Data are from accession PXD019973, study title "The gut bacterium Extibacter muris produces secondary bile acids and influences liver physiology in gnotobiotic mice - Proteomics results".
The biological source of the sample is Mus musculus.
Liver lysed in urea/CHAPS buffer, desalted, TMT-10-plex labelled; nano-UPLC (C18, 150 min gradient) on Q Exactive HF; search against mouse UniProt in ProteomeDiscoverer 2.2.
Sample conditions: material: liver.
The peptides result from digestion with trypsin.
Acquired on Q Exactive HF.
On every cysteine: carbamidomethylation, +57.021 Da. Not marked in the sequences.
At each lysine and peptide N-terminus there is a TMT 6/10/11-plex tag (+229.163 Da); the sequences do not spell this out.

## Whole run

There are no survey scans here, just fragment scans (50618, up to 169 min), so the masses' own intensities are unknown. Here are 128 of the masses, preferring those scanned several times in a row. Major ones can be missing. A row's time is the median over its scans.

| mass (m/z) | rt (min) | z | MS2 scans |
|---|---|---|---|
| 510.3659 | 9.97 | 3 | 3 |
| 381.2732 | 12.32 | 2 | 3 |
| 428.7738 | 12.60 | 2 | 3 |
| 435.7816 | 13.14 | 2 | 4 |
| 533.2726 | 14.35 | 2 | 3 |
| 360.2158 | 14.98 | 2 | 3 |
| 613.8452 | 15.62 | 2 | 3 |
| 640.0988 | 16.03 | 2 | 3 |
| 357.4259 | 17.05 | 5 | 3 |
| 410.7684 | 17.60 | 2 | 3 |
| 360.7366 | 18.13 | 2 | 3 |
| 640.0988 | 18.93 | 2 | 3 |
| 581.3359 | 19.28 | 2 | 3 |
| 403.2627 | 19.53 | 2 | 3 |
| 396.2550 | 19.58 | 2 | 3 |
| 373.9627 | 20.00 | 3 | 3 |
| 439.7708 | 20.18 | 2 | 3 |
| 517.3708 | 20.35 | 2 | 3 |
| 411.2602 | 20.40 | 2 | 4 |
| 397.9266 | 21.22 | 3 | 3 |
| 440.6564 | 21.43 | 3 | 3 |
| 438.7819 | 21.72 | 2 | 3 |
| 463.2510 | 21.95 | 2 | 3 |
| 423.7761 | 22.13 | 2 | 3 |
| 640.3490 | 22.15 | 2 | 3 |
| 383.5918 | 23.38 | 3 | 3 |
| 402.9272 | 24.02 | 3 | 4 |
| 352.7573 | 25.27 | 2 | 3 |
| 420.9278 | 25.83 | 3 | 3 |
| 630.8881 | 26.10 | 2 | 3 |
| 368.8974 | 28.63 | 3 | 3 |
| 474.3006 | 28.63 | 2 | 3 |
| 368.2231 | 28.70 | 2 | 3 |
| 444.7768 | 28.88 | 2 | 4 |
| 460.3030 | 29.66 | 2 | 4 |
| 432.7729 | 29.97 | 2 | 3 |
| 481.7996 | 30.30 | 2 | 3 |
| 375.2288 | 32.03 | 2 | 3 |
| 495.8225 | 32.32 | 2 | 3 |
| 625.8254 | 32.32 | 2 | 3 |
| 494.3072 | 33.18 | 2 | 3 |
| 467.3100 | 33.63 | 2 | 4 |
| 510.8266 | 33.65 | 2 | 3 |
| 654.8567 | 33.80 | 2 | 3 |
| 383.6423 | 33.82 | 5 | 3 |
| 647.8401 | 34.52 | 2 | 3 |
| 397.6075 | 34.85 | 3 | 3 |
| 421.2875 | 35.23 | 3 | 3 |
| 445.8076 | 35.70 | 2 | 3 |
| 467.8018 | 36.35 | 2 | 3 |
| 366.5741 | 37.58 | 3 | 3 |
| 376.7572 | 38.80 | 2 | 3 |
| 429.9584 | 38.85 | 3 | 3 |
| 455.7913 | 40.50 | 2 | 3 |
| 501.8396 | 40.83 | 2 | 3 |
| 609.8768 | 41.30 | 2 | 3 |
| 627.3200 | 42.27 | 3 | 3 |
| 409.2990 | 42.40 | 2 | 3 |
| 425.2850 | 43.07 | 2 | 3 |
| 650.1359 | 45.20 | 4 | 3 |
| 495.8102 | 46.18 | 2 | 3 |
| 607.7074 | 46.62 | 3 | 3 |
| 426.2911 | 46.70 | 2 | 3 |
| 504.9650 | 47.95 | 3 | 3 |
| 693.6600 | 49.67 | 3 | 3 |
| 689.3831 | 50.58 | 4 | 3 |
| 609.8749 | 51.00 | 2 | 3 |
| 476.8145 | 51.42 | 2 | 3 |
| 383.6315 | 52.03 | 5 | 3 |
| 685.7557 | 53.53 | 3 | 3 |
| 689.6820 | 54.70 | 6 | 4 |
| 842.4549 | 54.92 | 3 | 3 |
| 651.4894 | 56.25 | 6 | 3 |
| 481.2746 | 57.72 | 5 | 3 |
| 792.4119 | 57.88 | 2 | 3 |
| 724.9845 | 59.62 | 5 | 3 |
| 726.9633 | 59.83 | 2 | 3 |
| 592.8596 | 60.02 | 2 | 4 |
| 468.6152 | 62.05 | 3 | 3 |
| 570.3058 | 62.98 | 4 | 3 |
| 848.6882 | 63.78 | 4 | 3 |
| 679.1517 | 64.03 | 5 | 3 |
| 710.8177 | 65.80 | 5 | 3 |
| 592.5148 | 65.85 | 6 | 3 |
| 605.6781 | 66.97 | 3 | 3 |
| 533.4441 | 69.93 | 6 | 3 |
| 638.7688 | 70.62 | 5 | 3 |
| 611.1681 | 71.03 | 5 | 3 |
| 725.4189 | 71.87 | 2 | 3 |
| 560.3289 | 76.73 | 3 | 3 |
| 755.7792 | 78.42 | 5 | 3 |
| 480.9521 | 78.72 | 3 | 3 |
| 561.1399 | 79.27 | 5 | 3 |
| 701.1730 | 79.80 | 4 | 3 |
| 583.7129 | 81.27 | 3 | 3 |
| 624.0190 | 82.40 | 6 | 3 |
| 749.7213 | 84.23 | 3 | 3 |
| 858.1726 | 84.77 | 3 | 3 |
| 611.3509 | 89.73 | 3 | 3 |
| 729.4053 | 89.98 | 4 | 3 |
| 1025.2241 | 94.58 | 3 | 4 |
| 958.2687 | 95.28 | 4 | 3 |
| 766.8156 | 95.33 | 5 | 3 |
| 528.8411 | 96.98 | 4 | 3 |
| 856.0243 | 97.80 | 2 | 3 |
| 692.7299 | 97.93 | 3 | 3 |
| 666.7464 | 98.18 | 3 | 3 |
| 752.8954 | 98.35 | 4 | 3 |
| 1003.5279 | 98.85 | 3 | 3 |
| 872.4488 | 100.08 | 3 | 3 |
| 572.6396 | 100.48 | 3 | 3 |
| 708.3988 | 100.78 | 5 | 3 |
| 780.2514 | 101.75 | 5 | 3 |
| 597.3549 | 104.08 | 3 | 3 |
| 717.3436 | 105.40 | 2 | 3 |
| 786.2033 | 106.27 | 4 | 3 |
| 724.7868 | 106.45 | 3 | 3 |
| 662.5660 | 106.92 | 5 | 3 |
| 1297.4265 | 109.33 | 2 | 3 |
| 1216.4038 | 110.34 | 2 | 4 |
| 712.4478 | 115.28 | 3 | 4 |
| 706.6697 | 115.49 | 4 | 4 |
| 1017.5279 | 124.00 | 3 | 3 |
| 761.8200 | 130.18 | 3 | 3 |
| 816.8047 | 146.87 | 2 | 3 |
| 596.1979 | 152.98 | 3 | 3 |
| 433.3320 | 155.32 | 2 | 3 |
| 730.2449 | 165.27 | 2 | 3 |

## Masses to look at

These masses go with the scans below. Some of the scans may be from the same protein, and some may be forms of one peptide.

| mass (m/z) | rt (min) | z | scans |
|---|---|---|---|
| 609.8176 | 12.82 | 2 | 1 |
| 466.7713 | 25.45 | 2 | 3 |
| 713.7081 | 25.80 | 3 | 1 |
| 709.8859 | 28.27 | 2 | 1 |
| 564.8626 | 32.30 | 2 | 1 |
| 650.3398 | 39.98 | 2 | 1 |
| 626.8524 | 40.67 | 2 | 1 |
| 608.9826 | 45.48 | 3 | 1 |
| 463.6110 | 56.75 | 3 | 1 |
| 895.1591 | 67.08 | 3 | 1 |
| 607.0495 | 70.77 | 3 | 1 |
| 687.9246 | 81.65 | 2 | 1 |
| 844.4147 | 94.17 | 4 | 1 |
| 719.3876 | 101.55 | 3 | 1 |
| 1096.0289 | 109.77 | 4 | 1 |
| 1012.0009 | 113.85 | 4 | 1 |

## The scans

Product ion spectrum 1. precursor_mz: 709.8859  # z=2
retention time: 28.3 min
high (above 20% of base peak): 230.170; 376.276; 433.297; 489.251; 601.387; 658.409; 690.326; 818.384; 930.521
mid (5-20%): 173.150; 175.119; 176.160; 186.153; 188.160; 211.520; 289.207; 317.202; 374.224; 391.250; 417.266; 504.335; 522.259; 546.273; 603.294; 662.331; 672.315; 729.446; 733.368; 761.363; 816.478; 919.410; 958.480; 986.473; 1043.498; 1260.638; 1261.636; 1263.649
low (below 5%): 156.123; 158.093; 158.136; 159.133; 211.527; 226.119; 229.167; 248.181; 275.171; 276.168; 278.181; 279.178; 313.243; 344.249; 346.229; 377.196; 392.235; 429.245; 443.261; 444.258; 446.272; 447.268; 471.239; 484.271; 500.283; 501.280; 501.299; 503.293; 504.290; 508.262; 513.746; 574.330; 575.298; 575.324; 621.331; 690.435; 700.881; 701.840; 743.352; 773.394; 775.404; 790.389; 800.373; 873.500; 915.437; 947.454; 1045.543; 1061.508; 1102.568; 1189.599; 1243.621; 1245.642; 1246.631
Possible sequences:
1) SGDGGSAGPAGK - almost certain, 99%
Peak assignments: y1 = 376.276, y2 = 433.297, y3 = 504.335, y4 = 601.387, y5 = 658.409, y6 = 729.446, y7 = 816.478, y8 = 873.500, y9 = 930.521, y10 = 1045.543, y11 = 1102.568, b1 = 317.202, b2 = 374.224, b3 = 489.251, b4 = 546.273, b5 = 603.294, b6 = 690.326, b7 = 761.363, b8 = 818.384, b9 = 915.437, b10 = 986.473, b11 = 1043.498, b3-H2O = 471.239, b6-H2O = 672.315, b7-H2O = 743.352, b8-H2O = 800.373, a1 = 289.207, a2 = 346.229, a5 = 575.298, a6 = 662.331, a7 = 733.368, a8 = 790.389, a10 = 958.480, precursor-H2O^2 = 700.881, int. AGP = 226.119, intact tag = 230.170

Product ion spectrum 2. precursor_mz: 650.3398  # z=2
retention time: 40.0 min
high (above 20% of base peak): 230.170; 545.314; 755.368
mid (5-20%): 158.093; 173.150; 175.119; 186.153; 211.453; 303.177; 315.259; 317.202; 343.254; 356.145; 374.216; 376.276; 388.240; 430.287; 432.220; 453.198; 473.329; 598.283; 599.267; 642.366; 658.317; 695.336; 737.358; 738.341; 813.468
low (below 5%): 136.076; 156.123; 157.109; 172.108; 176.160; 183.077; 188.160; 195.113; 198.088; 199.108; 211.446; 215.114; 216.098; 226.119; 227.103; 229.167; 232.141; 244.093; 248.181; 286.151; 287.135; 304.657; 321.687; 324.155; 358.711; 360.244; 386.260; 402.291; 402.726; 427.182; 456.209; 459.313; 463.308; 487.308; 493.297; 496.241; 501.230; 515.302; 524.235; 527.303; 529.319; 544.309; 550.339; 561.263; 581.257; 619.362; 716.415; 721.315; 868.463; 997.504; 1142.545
Possible sequences:
1) LSDPPEEAGR - almost certain, 99%
Peak assignments: y1 = 175.119, y2 = 232.141, y3 = 303.177, y4 = 432.220, y5 = 561.263, y6 = 658.317, y7 = 755.368, b1 = 343.254, b2 = 430.287, b3 = 545.314, b4 = 642.366, b6 = 868.463, b7 = 997.504, y1-H2O = 157.109, y1-NH3 = 158.093, y2-NH3 = 215.114, y3-NH3 = 286.151, y7-H2O = 737.358, y7-NH3 = 738.341, b3-H2O = 527.303, a1 = 315.259, a2 = 402.291, int. PP = 195.113, int. PE-CO = 199.108, int. PE = 227.103, int. PPE = 324.155, int. PEE = 356.145, int. PEEA = 427.182, int. PPEE = 453.198, int. PPEEA = 524.235, int. PPEEAG = 581.257, intact tag = 230.170

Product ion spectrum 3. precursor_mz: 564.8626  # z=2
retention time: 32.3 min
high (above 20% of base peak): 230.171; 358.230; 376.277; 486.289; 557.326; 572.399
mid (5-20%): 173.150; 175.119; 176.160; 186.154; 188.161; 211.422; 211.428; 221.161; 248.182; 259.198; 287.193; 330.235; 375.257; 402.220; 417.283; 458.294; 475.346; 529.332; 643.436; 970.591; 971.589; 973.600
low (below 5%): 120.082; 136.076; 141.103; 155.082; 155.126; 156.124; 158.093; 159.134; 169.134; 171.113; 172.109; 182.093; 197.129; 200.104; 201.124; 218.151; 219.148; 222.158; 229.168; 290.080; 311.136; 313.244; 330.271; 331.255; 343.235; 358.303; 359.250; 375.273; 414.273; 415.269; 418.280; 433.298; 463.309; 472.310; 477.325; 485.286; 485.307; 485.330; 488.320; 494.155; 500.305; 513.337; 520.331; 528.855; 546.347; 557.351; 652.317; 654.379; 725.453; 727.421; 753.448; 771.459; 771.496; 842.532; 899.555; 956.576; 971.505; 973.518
Possible sequences:
1) GAQAPVK - almost certain, 99%
Peak assignments: y1 = 376.277, y2 = 475.346, y3 = 572.399, y4 = 643.436, y5 = 771.496, y6 = 842.532, b1 = 287.193, b2 = 358.230, b3 = 486.289, b4 = 557.326, b5 = 654.379, b6 = 753.448, y1-NH3 = 359.250, a1 = 259.198, a2 = 330.235, a3 = 458.294, a4 = 529.332, a6 = 725.453, int. PV-CO = 169.134, int. AQ-CO = 172.109, int. PV = 197.129, int. AQ = 200.104, intact tag = 230.171

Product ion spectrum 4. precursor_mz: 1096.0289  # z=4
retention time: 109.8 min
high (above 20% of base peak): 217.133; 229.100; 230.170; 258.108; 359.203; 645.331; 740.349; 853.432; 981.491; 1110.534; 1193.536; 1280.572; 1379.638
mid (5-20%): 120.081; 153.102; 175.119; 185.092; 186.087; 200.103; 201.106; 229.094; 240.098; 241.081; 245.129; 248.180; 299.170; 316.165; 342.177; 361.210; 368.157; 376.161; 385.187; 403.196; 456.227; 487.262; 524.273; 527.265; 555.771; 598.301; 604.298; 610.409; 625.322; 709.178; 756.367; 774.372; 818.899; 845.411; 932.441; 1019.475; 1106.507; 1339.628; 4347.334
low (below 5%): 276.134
Possible sequences:
1) MYTDIQEPMLNAAQEQFGGNP(ox)FASLVSSSSSAEGTQPSR picked at isotope +3 - about even, 50%
2) MYTDIQEPM(ox)LNAAQEQFGGNPFASLVSSSSSAEGTQPSR picked at isotope +3 - less likely, 30%
The fragments leave the site open.
Peak assignments (first sequence): y1 = 175.119, y3 = 359.203, y4 = 487.262, y6 = 645.331, y7 = 774.372, y8 = 845.411, y9 = 932.441, y10 = 1019.475, y11 = 1106.507, y12 = 1193.536, y13 = 1280.572, y14 = 1379.638, b1 = 361.210, b2 = 524.273, b3 = 625.322, b4 = 740.349, b5 = 853.432, b6 = 981.491, b7 = 1110.534, y3-NH3 = 342.177, y7-H2O = 756.367, int. PS = 185.092, int. NA = 186.087, int. AQ = 200.103, int. PM-CO = 201.106, int. GGN = 229.094, int. PM = 229.100, int. QE-H2O = 240.098, int. QE = 258.108, int. QF = 276.134, int. LNA = 299.170, int. FGGN = 376.161, int. PMLN = 456.227, int. PMLNA = 527.265, int. PMLNAA = 598.301, imm. F = 120.081, intact tag = 230.170

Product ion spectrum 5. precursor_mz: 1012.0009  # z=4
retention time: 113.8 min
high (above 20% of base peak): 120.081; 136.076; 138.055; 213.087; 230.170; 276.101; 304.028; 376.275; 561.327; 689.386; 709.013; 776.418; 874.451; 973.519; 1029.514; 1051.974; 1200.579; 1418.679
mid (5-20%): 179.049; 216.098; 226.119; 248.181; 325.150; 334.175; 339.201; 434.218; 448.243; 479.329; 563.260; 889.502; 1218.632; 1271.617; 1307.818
Possible sequences:
1) SMLQSLSQNPDLAAQMMLNNPLFAGNPQLQEQMR - highly likely, 90%
Peak assignments: y3 = 434.218, y4 = 563.260, y8 = 1029.514, y10 = 1200.579, y11 = 1271.617, y12 = 1418.679, b2 = 448.243, b3 = 561.327, b4 = 689.386, b5 = 776.418, b6 = 889.502, b9 = 1218.632, int. PD = 213.087, int. QS = 216.098, int. PQ = 226.119, int. PQL = 339.201, imm. F = 120.081, intact tag = 230.170

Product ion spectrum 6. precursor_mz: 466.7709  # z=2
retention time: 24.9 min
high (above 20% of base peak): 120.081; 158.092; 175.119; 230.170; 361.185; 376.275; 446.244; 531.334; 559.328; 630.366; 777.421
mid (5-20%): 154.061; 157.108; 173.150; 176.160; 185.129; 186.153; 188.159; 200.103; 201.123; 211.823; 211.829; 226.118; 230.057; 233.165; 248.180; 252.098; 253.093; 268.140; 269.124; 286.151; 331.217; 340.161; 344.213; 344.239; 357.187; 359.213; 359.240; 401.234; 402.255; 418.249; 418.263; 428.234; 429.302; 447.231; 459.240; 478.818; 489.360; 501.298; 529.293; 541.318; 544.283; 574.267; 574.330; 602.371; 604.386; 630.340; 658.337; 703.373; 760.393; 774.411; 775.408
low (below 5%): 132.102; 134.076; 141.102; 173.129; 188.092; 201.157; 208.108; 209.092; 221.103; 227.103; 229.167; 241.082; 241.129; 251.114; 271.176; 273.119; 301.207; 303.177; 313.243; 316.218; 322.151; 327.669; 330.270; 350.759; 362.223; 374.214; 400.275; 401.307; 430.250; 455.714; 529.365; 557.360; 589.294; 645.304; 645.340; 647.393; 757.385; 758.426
Possible sequences: unassigned

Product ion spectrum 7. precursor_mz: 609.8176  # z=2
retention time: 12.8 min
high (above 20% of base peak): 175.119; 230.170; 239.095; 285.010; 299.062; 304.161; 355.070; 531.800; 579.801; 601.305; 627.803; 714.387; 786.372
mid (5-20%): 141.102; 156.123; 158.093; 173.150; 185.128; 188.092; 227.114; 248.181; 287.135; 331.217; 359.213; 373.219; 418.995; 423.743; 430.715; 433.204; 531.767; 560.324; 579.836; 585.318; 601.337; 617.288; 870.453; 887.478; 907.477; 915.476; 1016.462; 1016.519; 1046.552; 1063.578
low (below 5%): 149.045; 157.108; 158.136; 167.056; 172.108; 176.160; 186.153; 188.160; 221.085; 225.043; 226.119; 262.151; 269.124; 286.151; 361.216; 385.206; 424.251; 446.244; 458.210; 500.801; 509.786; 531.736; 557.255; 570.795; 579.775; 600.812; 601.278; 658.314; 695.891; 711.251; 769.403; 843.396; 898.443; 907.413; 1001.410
Possible sequences:
1) ESRPSEER - almost certain, 98%
Peak assignments: y1 = 175.119, y2 = 304.161, y3 = 433.204, y5 = 617.288, y7^2 = 430.715, b1 = 359.213, b2 = 446.244, b6 = 915.476, y1-H2O = 157.108, y1-NH3 = 158.093, y2-H2O = 286.151, y2-NH3 = 287.135, y7-NH3 = 843.396, b3-NH3 = 585.318, b5-NH3 = 769.403, b5-NH3^2 = 385.206, b6-NH3 = 898.443, a1 = 331.217, a6 = 887.478, precursor-H2O^2 = 600.812, precursor-NH3^2 = 601.305, intact tag = 230.170

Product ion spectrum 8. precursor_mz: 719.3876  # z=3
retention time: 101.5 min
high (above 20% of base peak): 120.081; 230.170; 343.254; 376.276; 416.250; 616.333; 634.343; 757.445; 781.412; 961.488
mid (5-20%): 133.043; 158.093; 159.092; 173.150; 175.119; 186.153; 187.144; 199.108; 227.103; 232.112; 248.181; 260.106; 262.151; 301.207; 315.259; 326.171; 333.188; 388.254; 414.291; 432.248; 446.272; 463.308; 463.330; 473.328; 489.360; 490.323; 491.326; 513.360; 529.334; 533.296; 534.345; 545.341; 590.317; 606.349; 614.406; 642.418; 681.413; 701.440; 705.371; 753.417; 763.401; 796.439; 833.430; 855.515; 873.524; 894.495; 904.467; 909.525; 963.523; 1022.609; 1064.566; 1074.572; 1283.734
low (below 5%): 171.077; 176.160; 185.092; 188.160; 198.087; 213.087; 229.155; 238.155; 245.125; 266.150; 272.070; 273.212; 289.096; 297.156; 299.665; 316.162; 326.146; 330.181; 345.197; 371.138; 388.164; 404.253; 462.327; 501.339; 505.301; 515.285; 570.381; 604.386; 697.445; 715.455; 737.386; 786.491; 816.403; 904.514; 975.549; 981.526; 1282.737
Possible sequences:
1) AMTTFLSTLGAQCVIASR - almost certain, 99%
Peak assignments: y1 = 175.119, y2 = 262.151, y3 = 333.188, y4 = 446.272, y5 = 545.341, y6 = 705.371, y7 = 833.430, y8 = 904.467, y9 = 961.488, y10 = 1074.572, b1 = 301.207, b2 = 432.248, b3 = 533.296, b4 = 634.343, b5 = 781.412, b6 = 894.495, b7 = 981.526, y1-NH3 = 158.093, y2-NH3 = 245.125, y3-NH3 = 316.162, y7-NH3 = 816.403, b3-H2O = 515.285, b4-H2O = 616.333, b5-H2O = 763.401, b7-H2O = 963.523, b8-H2O = 1064.566, a1 = 273.212, a2 = 404.253, a3 = 505.301, a4 = 606.349, a5 = 753.417, int. QCV = 388.164, imm. F = 120.081, imm. C(cam) = 133.043, intact tag = 230.170
Likely also present: WLLDFASK [z=2] - y1 = 376.276, y2 = 463.308, b2 = 529.334, y3 = 534.345, b3 = 642.418, y4 = 681.413, b4 = 757.445, y5 = 796.439, b5 = 904.514, y6 = 909.525, b6 = 975.549, y7 = 1022.609

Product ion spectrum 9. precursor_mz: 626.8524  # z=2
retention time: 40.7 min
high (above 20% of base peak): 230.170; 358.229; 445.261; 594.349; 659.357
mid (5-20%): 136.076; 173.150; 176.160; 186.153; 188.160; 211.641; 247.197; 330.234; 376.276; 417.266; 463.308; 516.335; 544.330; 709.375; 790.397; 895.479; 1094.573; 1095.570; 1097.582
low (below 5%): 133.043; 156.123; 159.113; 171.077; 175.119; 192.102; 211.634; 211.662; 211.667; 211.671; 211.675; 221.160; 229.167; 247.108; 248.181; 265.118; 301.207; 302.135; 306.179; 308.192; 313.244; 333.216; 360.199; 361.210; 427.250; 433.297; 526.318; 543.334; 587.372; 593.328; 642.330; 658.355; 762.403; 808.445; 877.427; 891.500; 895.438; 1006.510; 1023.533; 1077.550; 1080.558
Possible sequences:
1) QSVDMSK - almost certain, 99%
Peak assignments: y1 = 376.276, y2 = 463.308, y3 = 594.349, y4 = 709.375, y5 = 808.445, y6 = 895.479, b1 = 358.229, b2 = 445.261, b3 = 544.330, b4 = 659.357, b5 = 790.397, b6 = 877.427, b2-H2O = 427.250, b3-H2O = 526.318, b4-NH3 = 642.330, a1 = 330.234, a2 = 417.266, a3 = 516.335, a5 = 762.403, int. SVD = 302.135, intact tag = 230.170

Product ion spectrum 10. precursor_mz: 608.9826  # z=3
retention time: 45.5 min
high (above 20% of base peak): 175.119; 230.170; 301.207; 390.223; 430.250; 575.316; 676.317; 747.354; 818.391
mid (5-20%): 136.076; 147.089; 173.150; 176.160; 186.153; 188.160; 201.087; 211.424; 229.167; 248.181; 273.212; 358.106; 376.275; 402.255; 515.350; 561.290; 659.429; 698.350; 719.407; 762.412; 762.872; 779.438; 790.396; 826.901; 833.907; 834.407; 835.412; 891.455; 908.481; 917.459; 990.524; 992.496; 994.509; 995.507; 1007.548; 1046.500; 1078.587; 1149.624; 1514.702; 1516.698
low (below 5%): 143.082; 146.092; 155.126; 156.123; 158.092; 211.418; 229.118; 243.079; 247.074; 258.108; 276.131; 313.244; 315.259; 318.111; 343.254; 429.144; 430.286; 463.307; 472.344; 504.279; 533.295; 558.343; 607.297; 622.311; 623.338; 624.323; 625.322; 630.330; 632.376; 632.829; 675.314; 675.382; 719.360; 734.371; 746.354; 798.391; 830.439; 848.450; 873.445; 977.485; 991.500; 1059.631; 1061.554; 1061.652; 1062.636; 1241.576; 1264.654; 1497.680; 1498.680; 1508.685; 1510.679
Possible sequences:
1) AEMDAAVESCKR - almost certain, 99%
Peak assignments: y1 = 175.119, y4 = 779.438, y4^2 = 390.223, y5 = 908.481, y6 = 1007.548, y6^2 = 504.279, y7 = 1078.587, y8 = 1149.624, y8^2 = 575.316, y9 = 1264.654, y9^2 = 632.829, y10^2 = 698.350, y11^2 = 762.872, b1 = 301.207, b2 = 430.250, b3 = 561.290, b4 = 676.317, b5 = 747.354, b6 = 818.391, b7 = 917.459, b8 = 1046.500, y1-NH3 = 158.092, y2-NH3 = 515.350, y3-NH3 = 675.382, y4-NH3 = 762.412, y5-NH3 = 891.455, y6-NH3 = 990.524, y7-NH3 = 1061.554, a1 = 273.212, a2 = 402.255, a3 = 533.295, a5 = 719.360, a6 = 790.396, int. AA = 143.082, int. VE = 229.118, int. MD = 247.074, int. DAA = 258.108, int. MDA = 318.111, int. ESCK = 734.371, intact tag = 230.170

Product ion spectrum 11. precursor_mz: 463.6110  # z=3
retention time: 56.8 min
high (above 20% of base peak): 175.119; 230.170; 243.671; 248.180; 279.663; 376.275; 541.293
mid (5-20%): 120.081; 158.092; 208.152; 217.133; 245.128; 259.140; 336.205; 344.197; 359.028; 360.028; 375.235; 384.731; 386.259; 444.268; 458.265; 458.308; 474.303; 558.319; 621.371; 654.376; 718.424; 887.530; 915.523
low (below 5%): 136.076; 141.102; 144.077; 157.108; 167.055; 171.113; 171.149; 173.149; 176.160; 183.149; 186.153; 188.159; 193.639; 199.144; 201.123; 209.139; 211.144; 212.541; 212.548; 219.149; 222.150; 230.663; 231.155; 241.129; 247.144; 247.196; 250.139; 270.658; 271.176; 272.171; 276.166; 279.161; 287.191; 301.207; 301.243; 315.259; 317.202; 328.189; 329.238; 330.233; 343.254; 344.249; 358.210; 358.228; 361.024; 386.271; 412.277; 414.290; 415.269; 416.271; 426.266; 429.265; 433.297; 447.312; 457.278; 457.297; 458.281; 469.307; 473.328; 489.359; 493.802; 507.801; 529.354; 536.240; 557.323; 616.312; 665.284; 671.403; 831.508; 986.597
Possible sequences:
1) RGDLPFVVTR - almost certain, 99%
Peak assignments: y1 = 175.119, y2 = 276.166, y3 = 375.235, y4 = 474.303, y5 = 621.371, y6 = 718.424, y7 = 831.508, b1 = 386.271, b1^2 = 193.639, b2^2 = 222.150, b3 = 558.319, b3^2 = 279.663, b4 = 671.403, b4^2 = 336.205, b5^2 = 384.731, b6 = 915.523, b6^2 = 458.265, b7^2 = 507.801, y1-H2O = 157.108, y1-NH3 = 158.092, y2-NH3 = 259.140, y3-NH3 = 358.210, y4-NH3 = 457.278, b2-NH3 = 426.266, b3-NH3 = 541.293, b3-H2O^2 = 270.658, b4-NH3 = 654.376, a6 = 887.530, int. VV-CO = 171.149, int. LP-CO = 183.149, int. VV = 199.144, int. VT = 201.123, int. LP = 211.144, int. PF-CO = 217.133, int. FV-CO = 219.149, int. PF = 245.128, int. FV = 247.144, int. PFV = 344.197, imm. F = 120.081, intact tag = 230.170

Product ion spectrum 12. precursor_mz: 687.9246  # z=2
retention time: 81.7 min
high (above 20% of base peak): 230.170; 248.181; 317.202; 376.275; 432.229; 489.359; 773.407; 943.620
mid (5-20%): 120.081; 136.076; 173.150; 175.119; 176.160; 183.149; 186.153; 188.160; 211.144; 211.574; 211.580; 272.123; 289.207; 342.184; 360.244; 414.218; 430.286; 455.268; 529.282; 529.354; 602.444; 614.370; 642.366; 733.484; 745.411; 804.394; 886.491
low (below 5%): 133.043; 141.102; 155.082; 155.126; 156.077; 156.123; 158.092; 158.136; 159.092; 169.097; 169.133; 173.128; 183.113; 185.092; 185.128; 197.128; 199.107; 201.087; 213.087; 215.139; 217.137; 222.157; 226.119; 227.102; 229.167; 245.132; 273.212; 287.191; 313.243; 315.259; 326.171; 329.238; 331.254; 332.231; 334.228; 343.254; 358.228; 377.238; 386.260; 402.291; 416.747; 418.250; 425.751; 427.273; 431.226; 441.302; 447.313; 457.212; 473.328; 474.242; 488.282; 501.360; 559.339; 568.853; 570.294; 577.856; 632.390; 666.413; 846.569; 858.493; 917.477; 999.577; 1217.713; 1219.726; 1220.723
Possible sequences:
1) SDPIMLLK - almost certain, 99%
Peak assignments: y1 = 376.275, y2 = 489.359, y3 = 602.444, y4 = 733.484, y5 = 846.569, y6 = 943.620, b1 = 317.202, b2 = 432.229, b3 = 529.282, b4 = 642.366, b5 = 773.407, b6 = 886.491, b7 = 999.577, b2-H2O = 414.218, a1 = 289.207, a4 = 614.370, a5 = 745.411, a6 = 858.493, int. PI-CO = 183.149, int. DP-CO = 185.092, int. PI = 211.144, int. DP = 213.087, int. IM-CO = 217.137, int. IM = 245.132, int. DPI = 326.171, int. PIM = 342.184, int. PIML = 455.268, int. DPIM = 457.212, intact tag = 230.170

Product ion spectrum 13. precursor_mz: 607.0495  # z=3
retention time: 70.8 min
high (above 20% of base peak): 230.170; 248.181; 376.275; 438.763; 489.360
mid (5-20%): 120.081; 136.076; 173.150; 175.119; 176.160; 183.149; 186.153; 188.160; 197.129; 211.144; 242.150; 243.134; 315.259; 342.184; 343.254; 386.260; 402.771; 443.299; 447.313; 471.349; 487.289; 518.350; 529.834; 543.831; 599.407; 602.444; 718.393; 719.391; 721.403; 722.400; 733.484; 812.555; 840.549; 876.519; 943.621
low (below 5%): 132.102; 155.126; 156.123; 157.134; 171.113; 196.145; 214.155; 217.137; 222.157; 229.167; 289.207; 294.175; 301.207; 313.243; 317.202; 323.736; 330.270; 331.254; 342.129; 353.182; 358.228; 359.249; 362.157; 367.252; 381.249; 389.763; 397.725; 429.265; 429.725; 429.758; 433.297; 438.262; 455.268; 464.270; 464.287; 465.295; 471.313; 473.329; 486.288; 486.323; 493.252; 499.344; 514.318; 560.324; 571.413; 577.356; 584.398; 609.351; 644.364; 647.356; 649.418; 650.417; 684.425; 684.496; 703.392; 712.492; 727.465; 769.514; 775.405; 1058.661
Relative to scan 12, the neutral mass is about 444.29 Da heavier. Shared peaks include scan 12's b1, y1, y2, y3, y4 and y6. Moved by the same mass: scan 12's b2 to 876.519 (b4 here).
Possible sequences:
1) SKSDPIMLLK - almost certain, 99%
Peak assignments: y1 = 376.275, y2 = 489.360, y3 = 602.444, y4 = 733.484, y6 = 943.621, b1 = 317.202, b3^2 = 381.249, b4 = 876.519, b4^2 = 438.763, b5^2 = 487.289, b6^2 = 543.831, b7^2 = 609.351, y1-NH3 = 359.249, y2-H2O = 471.349, b4-H2O^2 = 429.758, a1 = 289.207, int. PIM = 342.184, int. PIML = 455.268, int. KSD = 560.324, intact tag = 230.170

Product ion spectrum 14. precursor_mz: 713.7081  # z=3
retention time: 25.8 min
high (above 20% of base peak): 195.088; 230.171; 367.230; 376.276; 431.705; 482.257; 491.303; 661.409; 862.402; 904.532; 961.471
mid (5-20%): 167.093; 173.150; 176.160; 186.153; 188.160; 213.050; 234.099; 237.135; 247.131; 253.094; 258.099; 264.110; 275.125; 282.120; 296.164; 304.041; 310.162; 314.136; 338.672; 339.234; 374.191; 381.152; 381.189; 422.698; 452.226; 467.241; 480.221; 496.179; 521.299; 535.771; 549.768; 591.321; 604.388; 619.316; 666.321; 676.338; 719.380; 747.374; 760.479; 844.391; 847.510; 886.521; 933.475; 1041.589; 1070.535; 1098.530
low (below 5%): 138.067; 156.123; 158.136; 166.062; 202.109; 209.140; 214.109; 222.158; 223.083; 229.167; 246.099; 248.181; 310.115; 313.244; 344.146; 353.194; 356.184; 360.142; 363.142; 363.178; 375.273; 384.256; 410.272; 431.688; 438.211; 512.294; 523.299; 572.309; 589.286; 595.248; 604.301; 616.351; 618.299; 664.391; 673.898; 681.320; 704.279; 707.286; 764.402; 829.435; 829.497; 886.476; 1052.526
Possible sequences:
1) HDHGADVHHGSVGLDK - almost certain, 99%
Peak assignments: y1 = 376.276, y2 = 491.303, y3 = 604.388, y4 = 661.409, y5 = 760.479, y6 = 847.510, y7 = 904.532, y8 = 1041.589, y8^2 = 521.299, y14^2 = 829.435, b1 = 367.230, b2 = 482.257, b3 = 619.316, b3^2 = 310.162, b4 = 676.338, b4^2 = 338.672, b5 = 747.374, b5^2 = 374.191, b6 = 862.402, b6^2 = 431.705, b7 = 961.471, b8 = 1098.530, b8^2 = 549.768, b9^2 = 618.299, y6-H2O = 829.497, y7-H2O = 886.521, y8-H2O^2 = 512.294, b6-H2O = 844.391, b6-H2O^2 = 422.698, b11-H2O^2 = 681.320, a1 = 339.234, a3 = 591.321, a5 = 719.380, a7 = 933.475, a8 = 1070.535, int. HG-CO = 167.093, int. HG = 195.088, int. VH-CO = 209.140, int. VH = 237.135, int. HH-CO = 247.131, int. DH = 253.094, int. HGS-H2O = 264.110, int. HH = 275.125, int. HGS = 282.120, int. DHG = 310.115, int. DHGA = 381.152, int. HGSV = 381.189, intact tag = 230.171

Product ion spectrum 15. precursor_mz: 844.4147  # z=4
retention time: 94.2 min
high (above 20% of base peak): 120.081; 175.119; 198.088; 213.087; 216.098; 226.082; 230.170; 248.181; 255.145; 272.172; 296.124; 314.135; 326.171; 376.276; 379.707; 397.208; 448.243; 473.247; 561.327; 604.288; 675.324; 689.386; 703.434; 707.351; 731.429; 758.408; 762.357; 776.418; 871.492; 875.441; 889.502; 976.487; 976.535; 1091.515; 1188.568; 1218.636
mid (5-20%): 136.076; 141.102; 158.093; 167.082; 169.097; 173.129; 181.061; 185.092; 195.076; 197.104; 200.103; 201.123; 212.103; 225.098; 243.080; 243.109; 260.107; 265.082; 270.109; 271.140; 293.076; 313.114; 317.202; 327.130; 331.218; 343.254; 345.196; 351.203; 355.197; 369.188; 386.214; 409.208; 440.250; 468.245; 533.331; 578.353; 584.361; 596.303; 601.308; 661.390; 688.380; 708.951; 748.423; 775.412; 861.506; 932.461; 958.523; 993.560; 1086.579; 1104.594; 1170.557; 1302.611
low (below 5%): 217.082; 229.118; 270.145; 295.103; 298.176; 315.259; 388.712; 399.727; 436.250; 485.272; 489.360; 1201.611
Possible sequences:
1) SMLQSLSQNPDLAAQMQNPDTLSAMSNPR - almost certain, 99%
Peak assignments: y1 = 175.119, y2 = 272.172, y3 = 386.214, y4 = 473.247, y5 = 604.288, y6 = 675.324, y7 = 762.357, y8 = 875.441, y9 = 976.487, y10 = 1091.515, y11 = 1188.568, y12 = 1302.611, b1 = 317.202, b2 = 448.243, b3 = 561.327, b4 = 689.386, b5 = 776.418, b6 = 889.502, b7 = 976.535, b8 = 1104.594, b9 = 1218.636, y1-NH3 = 158.093, y2-NH3 = 255.145, y3-NH3 = 369.188, y11-H2O = 1170.557, b5-H2O = 758.408, b6-H2O = 871.492, b7-H2O = 958.523, b8-H2O = 1086.579, b9-NH3 = 1201.611, a3 = 533.331, a4 = 661.390, a5 = 748.423, a6 = 861.506, int. SL-CO = 173.129, int. PD-CO = 185.092, int. QS-H2O = 198.088, int. AQ = 200.103, int. SL = 201.123, int. NP = 212.103, int. PD = 213.087, int. QS = 216.098, int. DT = 217.082, int. DL = 229.118, int. QN = 243.109, int. QM = 260.107, int. AAQ = 271.140, int. PDT-H2O = 296.124, int. PDT = 314.135, int. PDL = 326.171, int. NPD = 327.130, int. PDLA = 397.208, int. PDLAA = 468.245, int. PDLAAQ = 596.303, intact tag = 230.170

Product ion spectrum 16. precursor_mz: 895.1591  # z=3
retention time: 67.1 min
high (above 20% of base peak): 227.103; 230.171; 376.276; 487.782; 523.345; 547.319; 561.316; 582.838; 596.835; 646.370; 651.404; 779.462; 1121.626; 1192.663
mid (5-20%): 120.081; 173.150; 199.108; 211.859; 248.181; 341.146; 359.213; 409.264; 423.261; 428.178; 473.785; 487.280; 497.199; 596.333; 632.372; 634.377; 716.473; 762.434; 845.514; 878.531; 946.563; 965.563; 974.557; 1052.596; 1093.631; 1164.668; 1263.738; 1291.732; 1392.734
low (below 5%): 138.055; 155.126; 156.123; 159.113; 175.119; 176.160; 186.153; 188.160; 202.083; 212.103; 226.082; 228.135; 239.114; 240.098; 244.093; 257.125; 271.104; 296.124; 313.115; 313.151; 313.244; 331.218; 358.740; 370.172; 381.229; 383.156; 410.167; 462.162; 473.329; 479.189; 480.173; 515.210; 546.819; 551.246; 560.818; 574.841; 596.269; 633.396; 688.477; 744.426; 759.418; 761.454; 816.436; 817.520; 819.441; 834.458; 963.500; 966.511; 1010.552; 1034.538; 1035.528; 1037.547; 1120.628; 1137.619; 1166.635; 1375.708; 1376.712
Possible sequences:
1) EKEEFAVPENSSVQQFK - almost certain, 99%
Peak assignments: y1 = 376.276, y2 = 523.345, y3 = 651.404, y4 = 779.462, y5 = 878.531, y6 = 965.563, y7 = 1052.596, y8 = 1166.635, y10 = 1392.734, b1 = 359.213, b2 = 716.473, b2^2 = 358.740, b3 = 845.514, b3^2 = 423.261, b4 = 974.557, b4^2 = 487.782, b5 = 1121.626, b5^2 = 561.316, b6 = 1192.663, b6^2 = 596.835, b7 = 1291.732, b7^2 = 646.370, b9^2 = 759.418, b10^2 = 816.436, y3-H2O = 633.396, y3-NH3 = 634.377, y4-H2O = 761.454, y4-NH3 = 762.434, y10-NH3 = 1375.708, a1 = 331.218, a2 = 688.477, a3 = 817.520, a4 = 946.563, a5 = 1093.631, a6 = 1164.668, a7 = 1263.738, int. PE-CO = 199.108, int. NS = 202.083, int. EN-H2O = 226.082, int. PE = 227.103, int. VQ = 228.135, int. EN = 244.093, int. QQ = 257.125, int. PEN = 341.146, int. PENS = 428.178, int. PENSS = 515.210, imm. F = 120.081, intact tag = 230.171, y10-NH3+i = 1376.712

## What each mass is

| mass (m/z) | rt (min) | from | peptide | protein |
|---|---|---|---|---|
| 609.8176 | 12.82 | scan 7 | ESRPSEER | Eif3a |
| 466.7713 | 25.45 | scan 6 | unassigned | - |
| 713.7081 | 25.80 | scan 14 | HDHGADVHHGSVGLDK | Mcfd2 |
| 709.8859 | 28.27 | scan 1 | SGDGGSAGPAGK | Cdv3 |
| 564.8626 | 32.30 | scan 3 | GAQAPVK | Rpl29 |
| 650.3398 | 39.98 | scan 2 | LSDPPEEAGR | Cmc2 |
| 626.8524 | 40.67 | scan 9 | QSVDMSK | Fdx1 |
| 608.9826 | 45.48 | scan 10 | AEMDAAVESCKR | Aldh6a1 |
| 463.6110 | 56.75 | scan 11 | RGDLPFVVTR | Myh9 |
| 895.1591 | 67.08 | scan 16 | EKEEFAVPENSSVQQFK | Ubqln1 |
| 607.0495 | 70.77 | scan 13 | SKSDPIMLLK | Pdha1 |
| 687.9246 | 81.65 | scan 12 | SDPIMLLK | Pdha1 |
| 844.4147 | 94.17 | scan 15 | SMLQSLSQNPDLAAQMQNPDTLSAMSNPR | a variant or close relative of Ubqln1 |
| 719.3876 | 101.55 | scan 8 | AMTTFLSTLGAQCVIASR | Decr1 |
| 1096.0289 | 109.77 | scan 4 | MYTDIQEPMLNAAQEQFGGNP(ox)FASLVSSSSSAEGTQPSR picked at isotope +3 (uncertain) | Ubqln1, if the peptide is right |
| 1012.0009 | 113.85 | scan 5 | SMLQSLSQNPDLAAQMMLNNPLFAGNPQLQEQMR | Ubqln1 |

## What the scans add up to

- Scans 5, 15 and 16: 3 peptides of Ubiquilin-1 (Ubqln1, Q8R317) or of its close relatives. Scan 4 may belong here too.
- Scans 12 and 13: 2 peptides of Pyruvate dehydrogenase E1 component subunit alpha, somatic form, mitochondrial (Pdha1, P35486). These scans cover residues 312-321 of its 390 residues.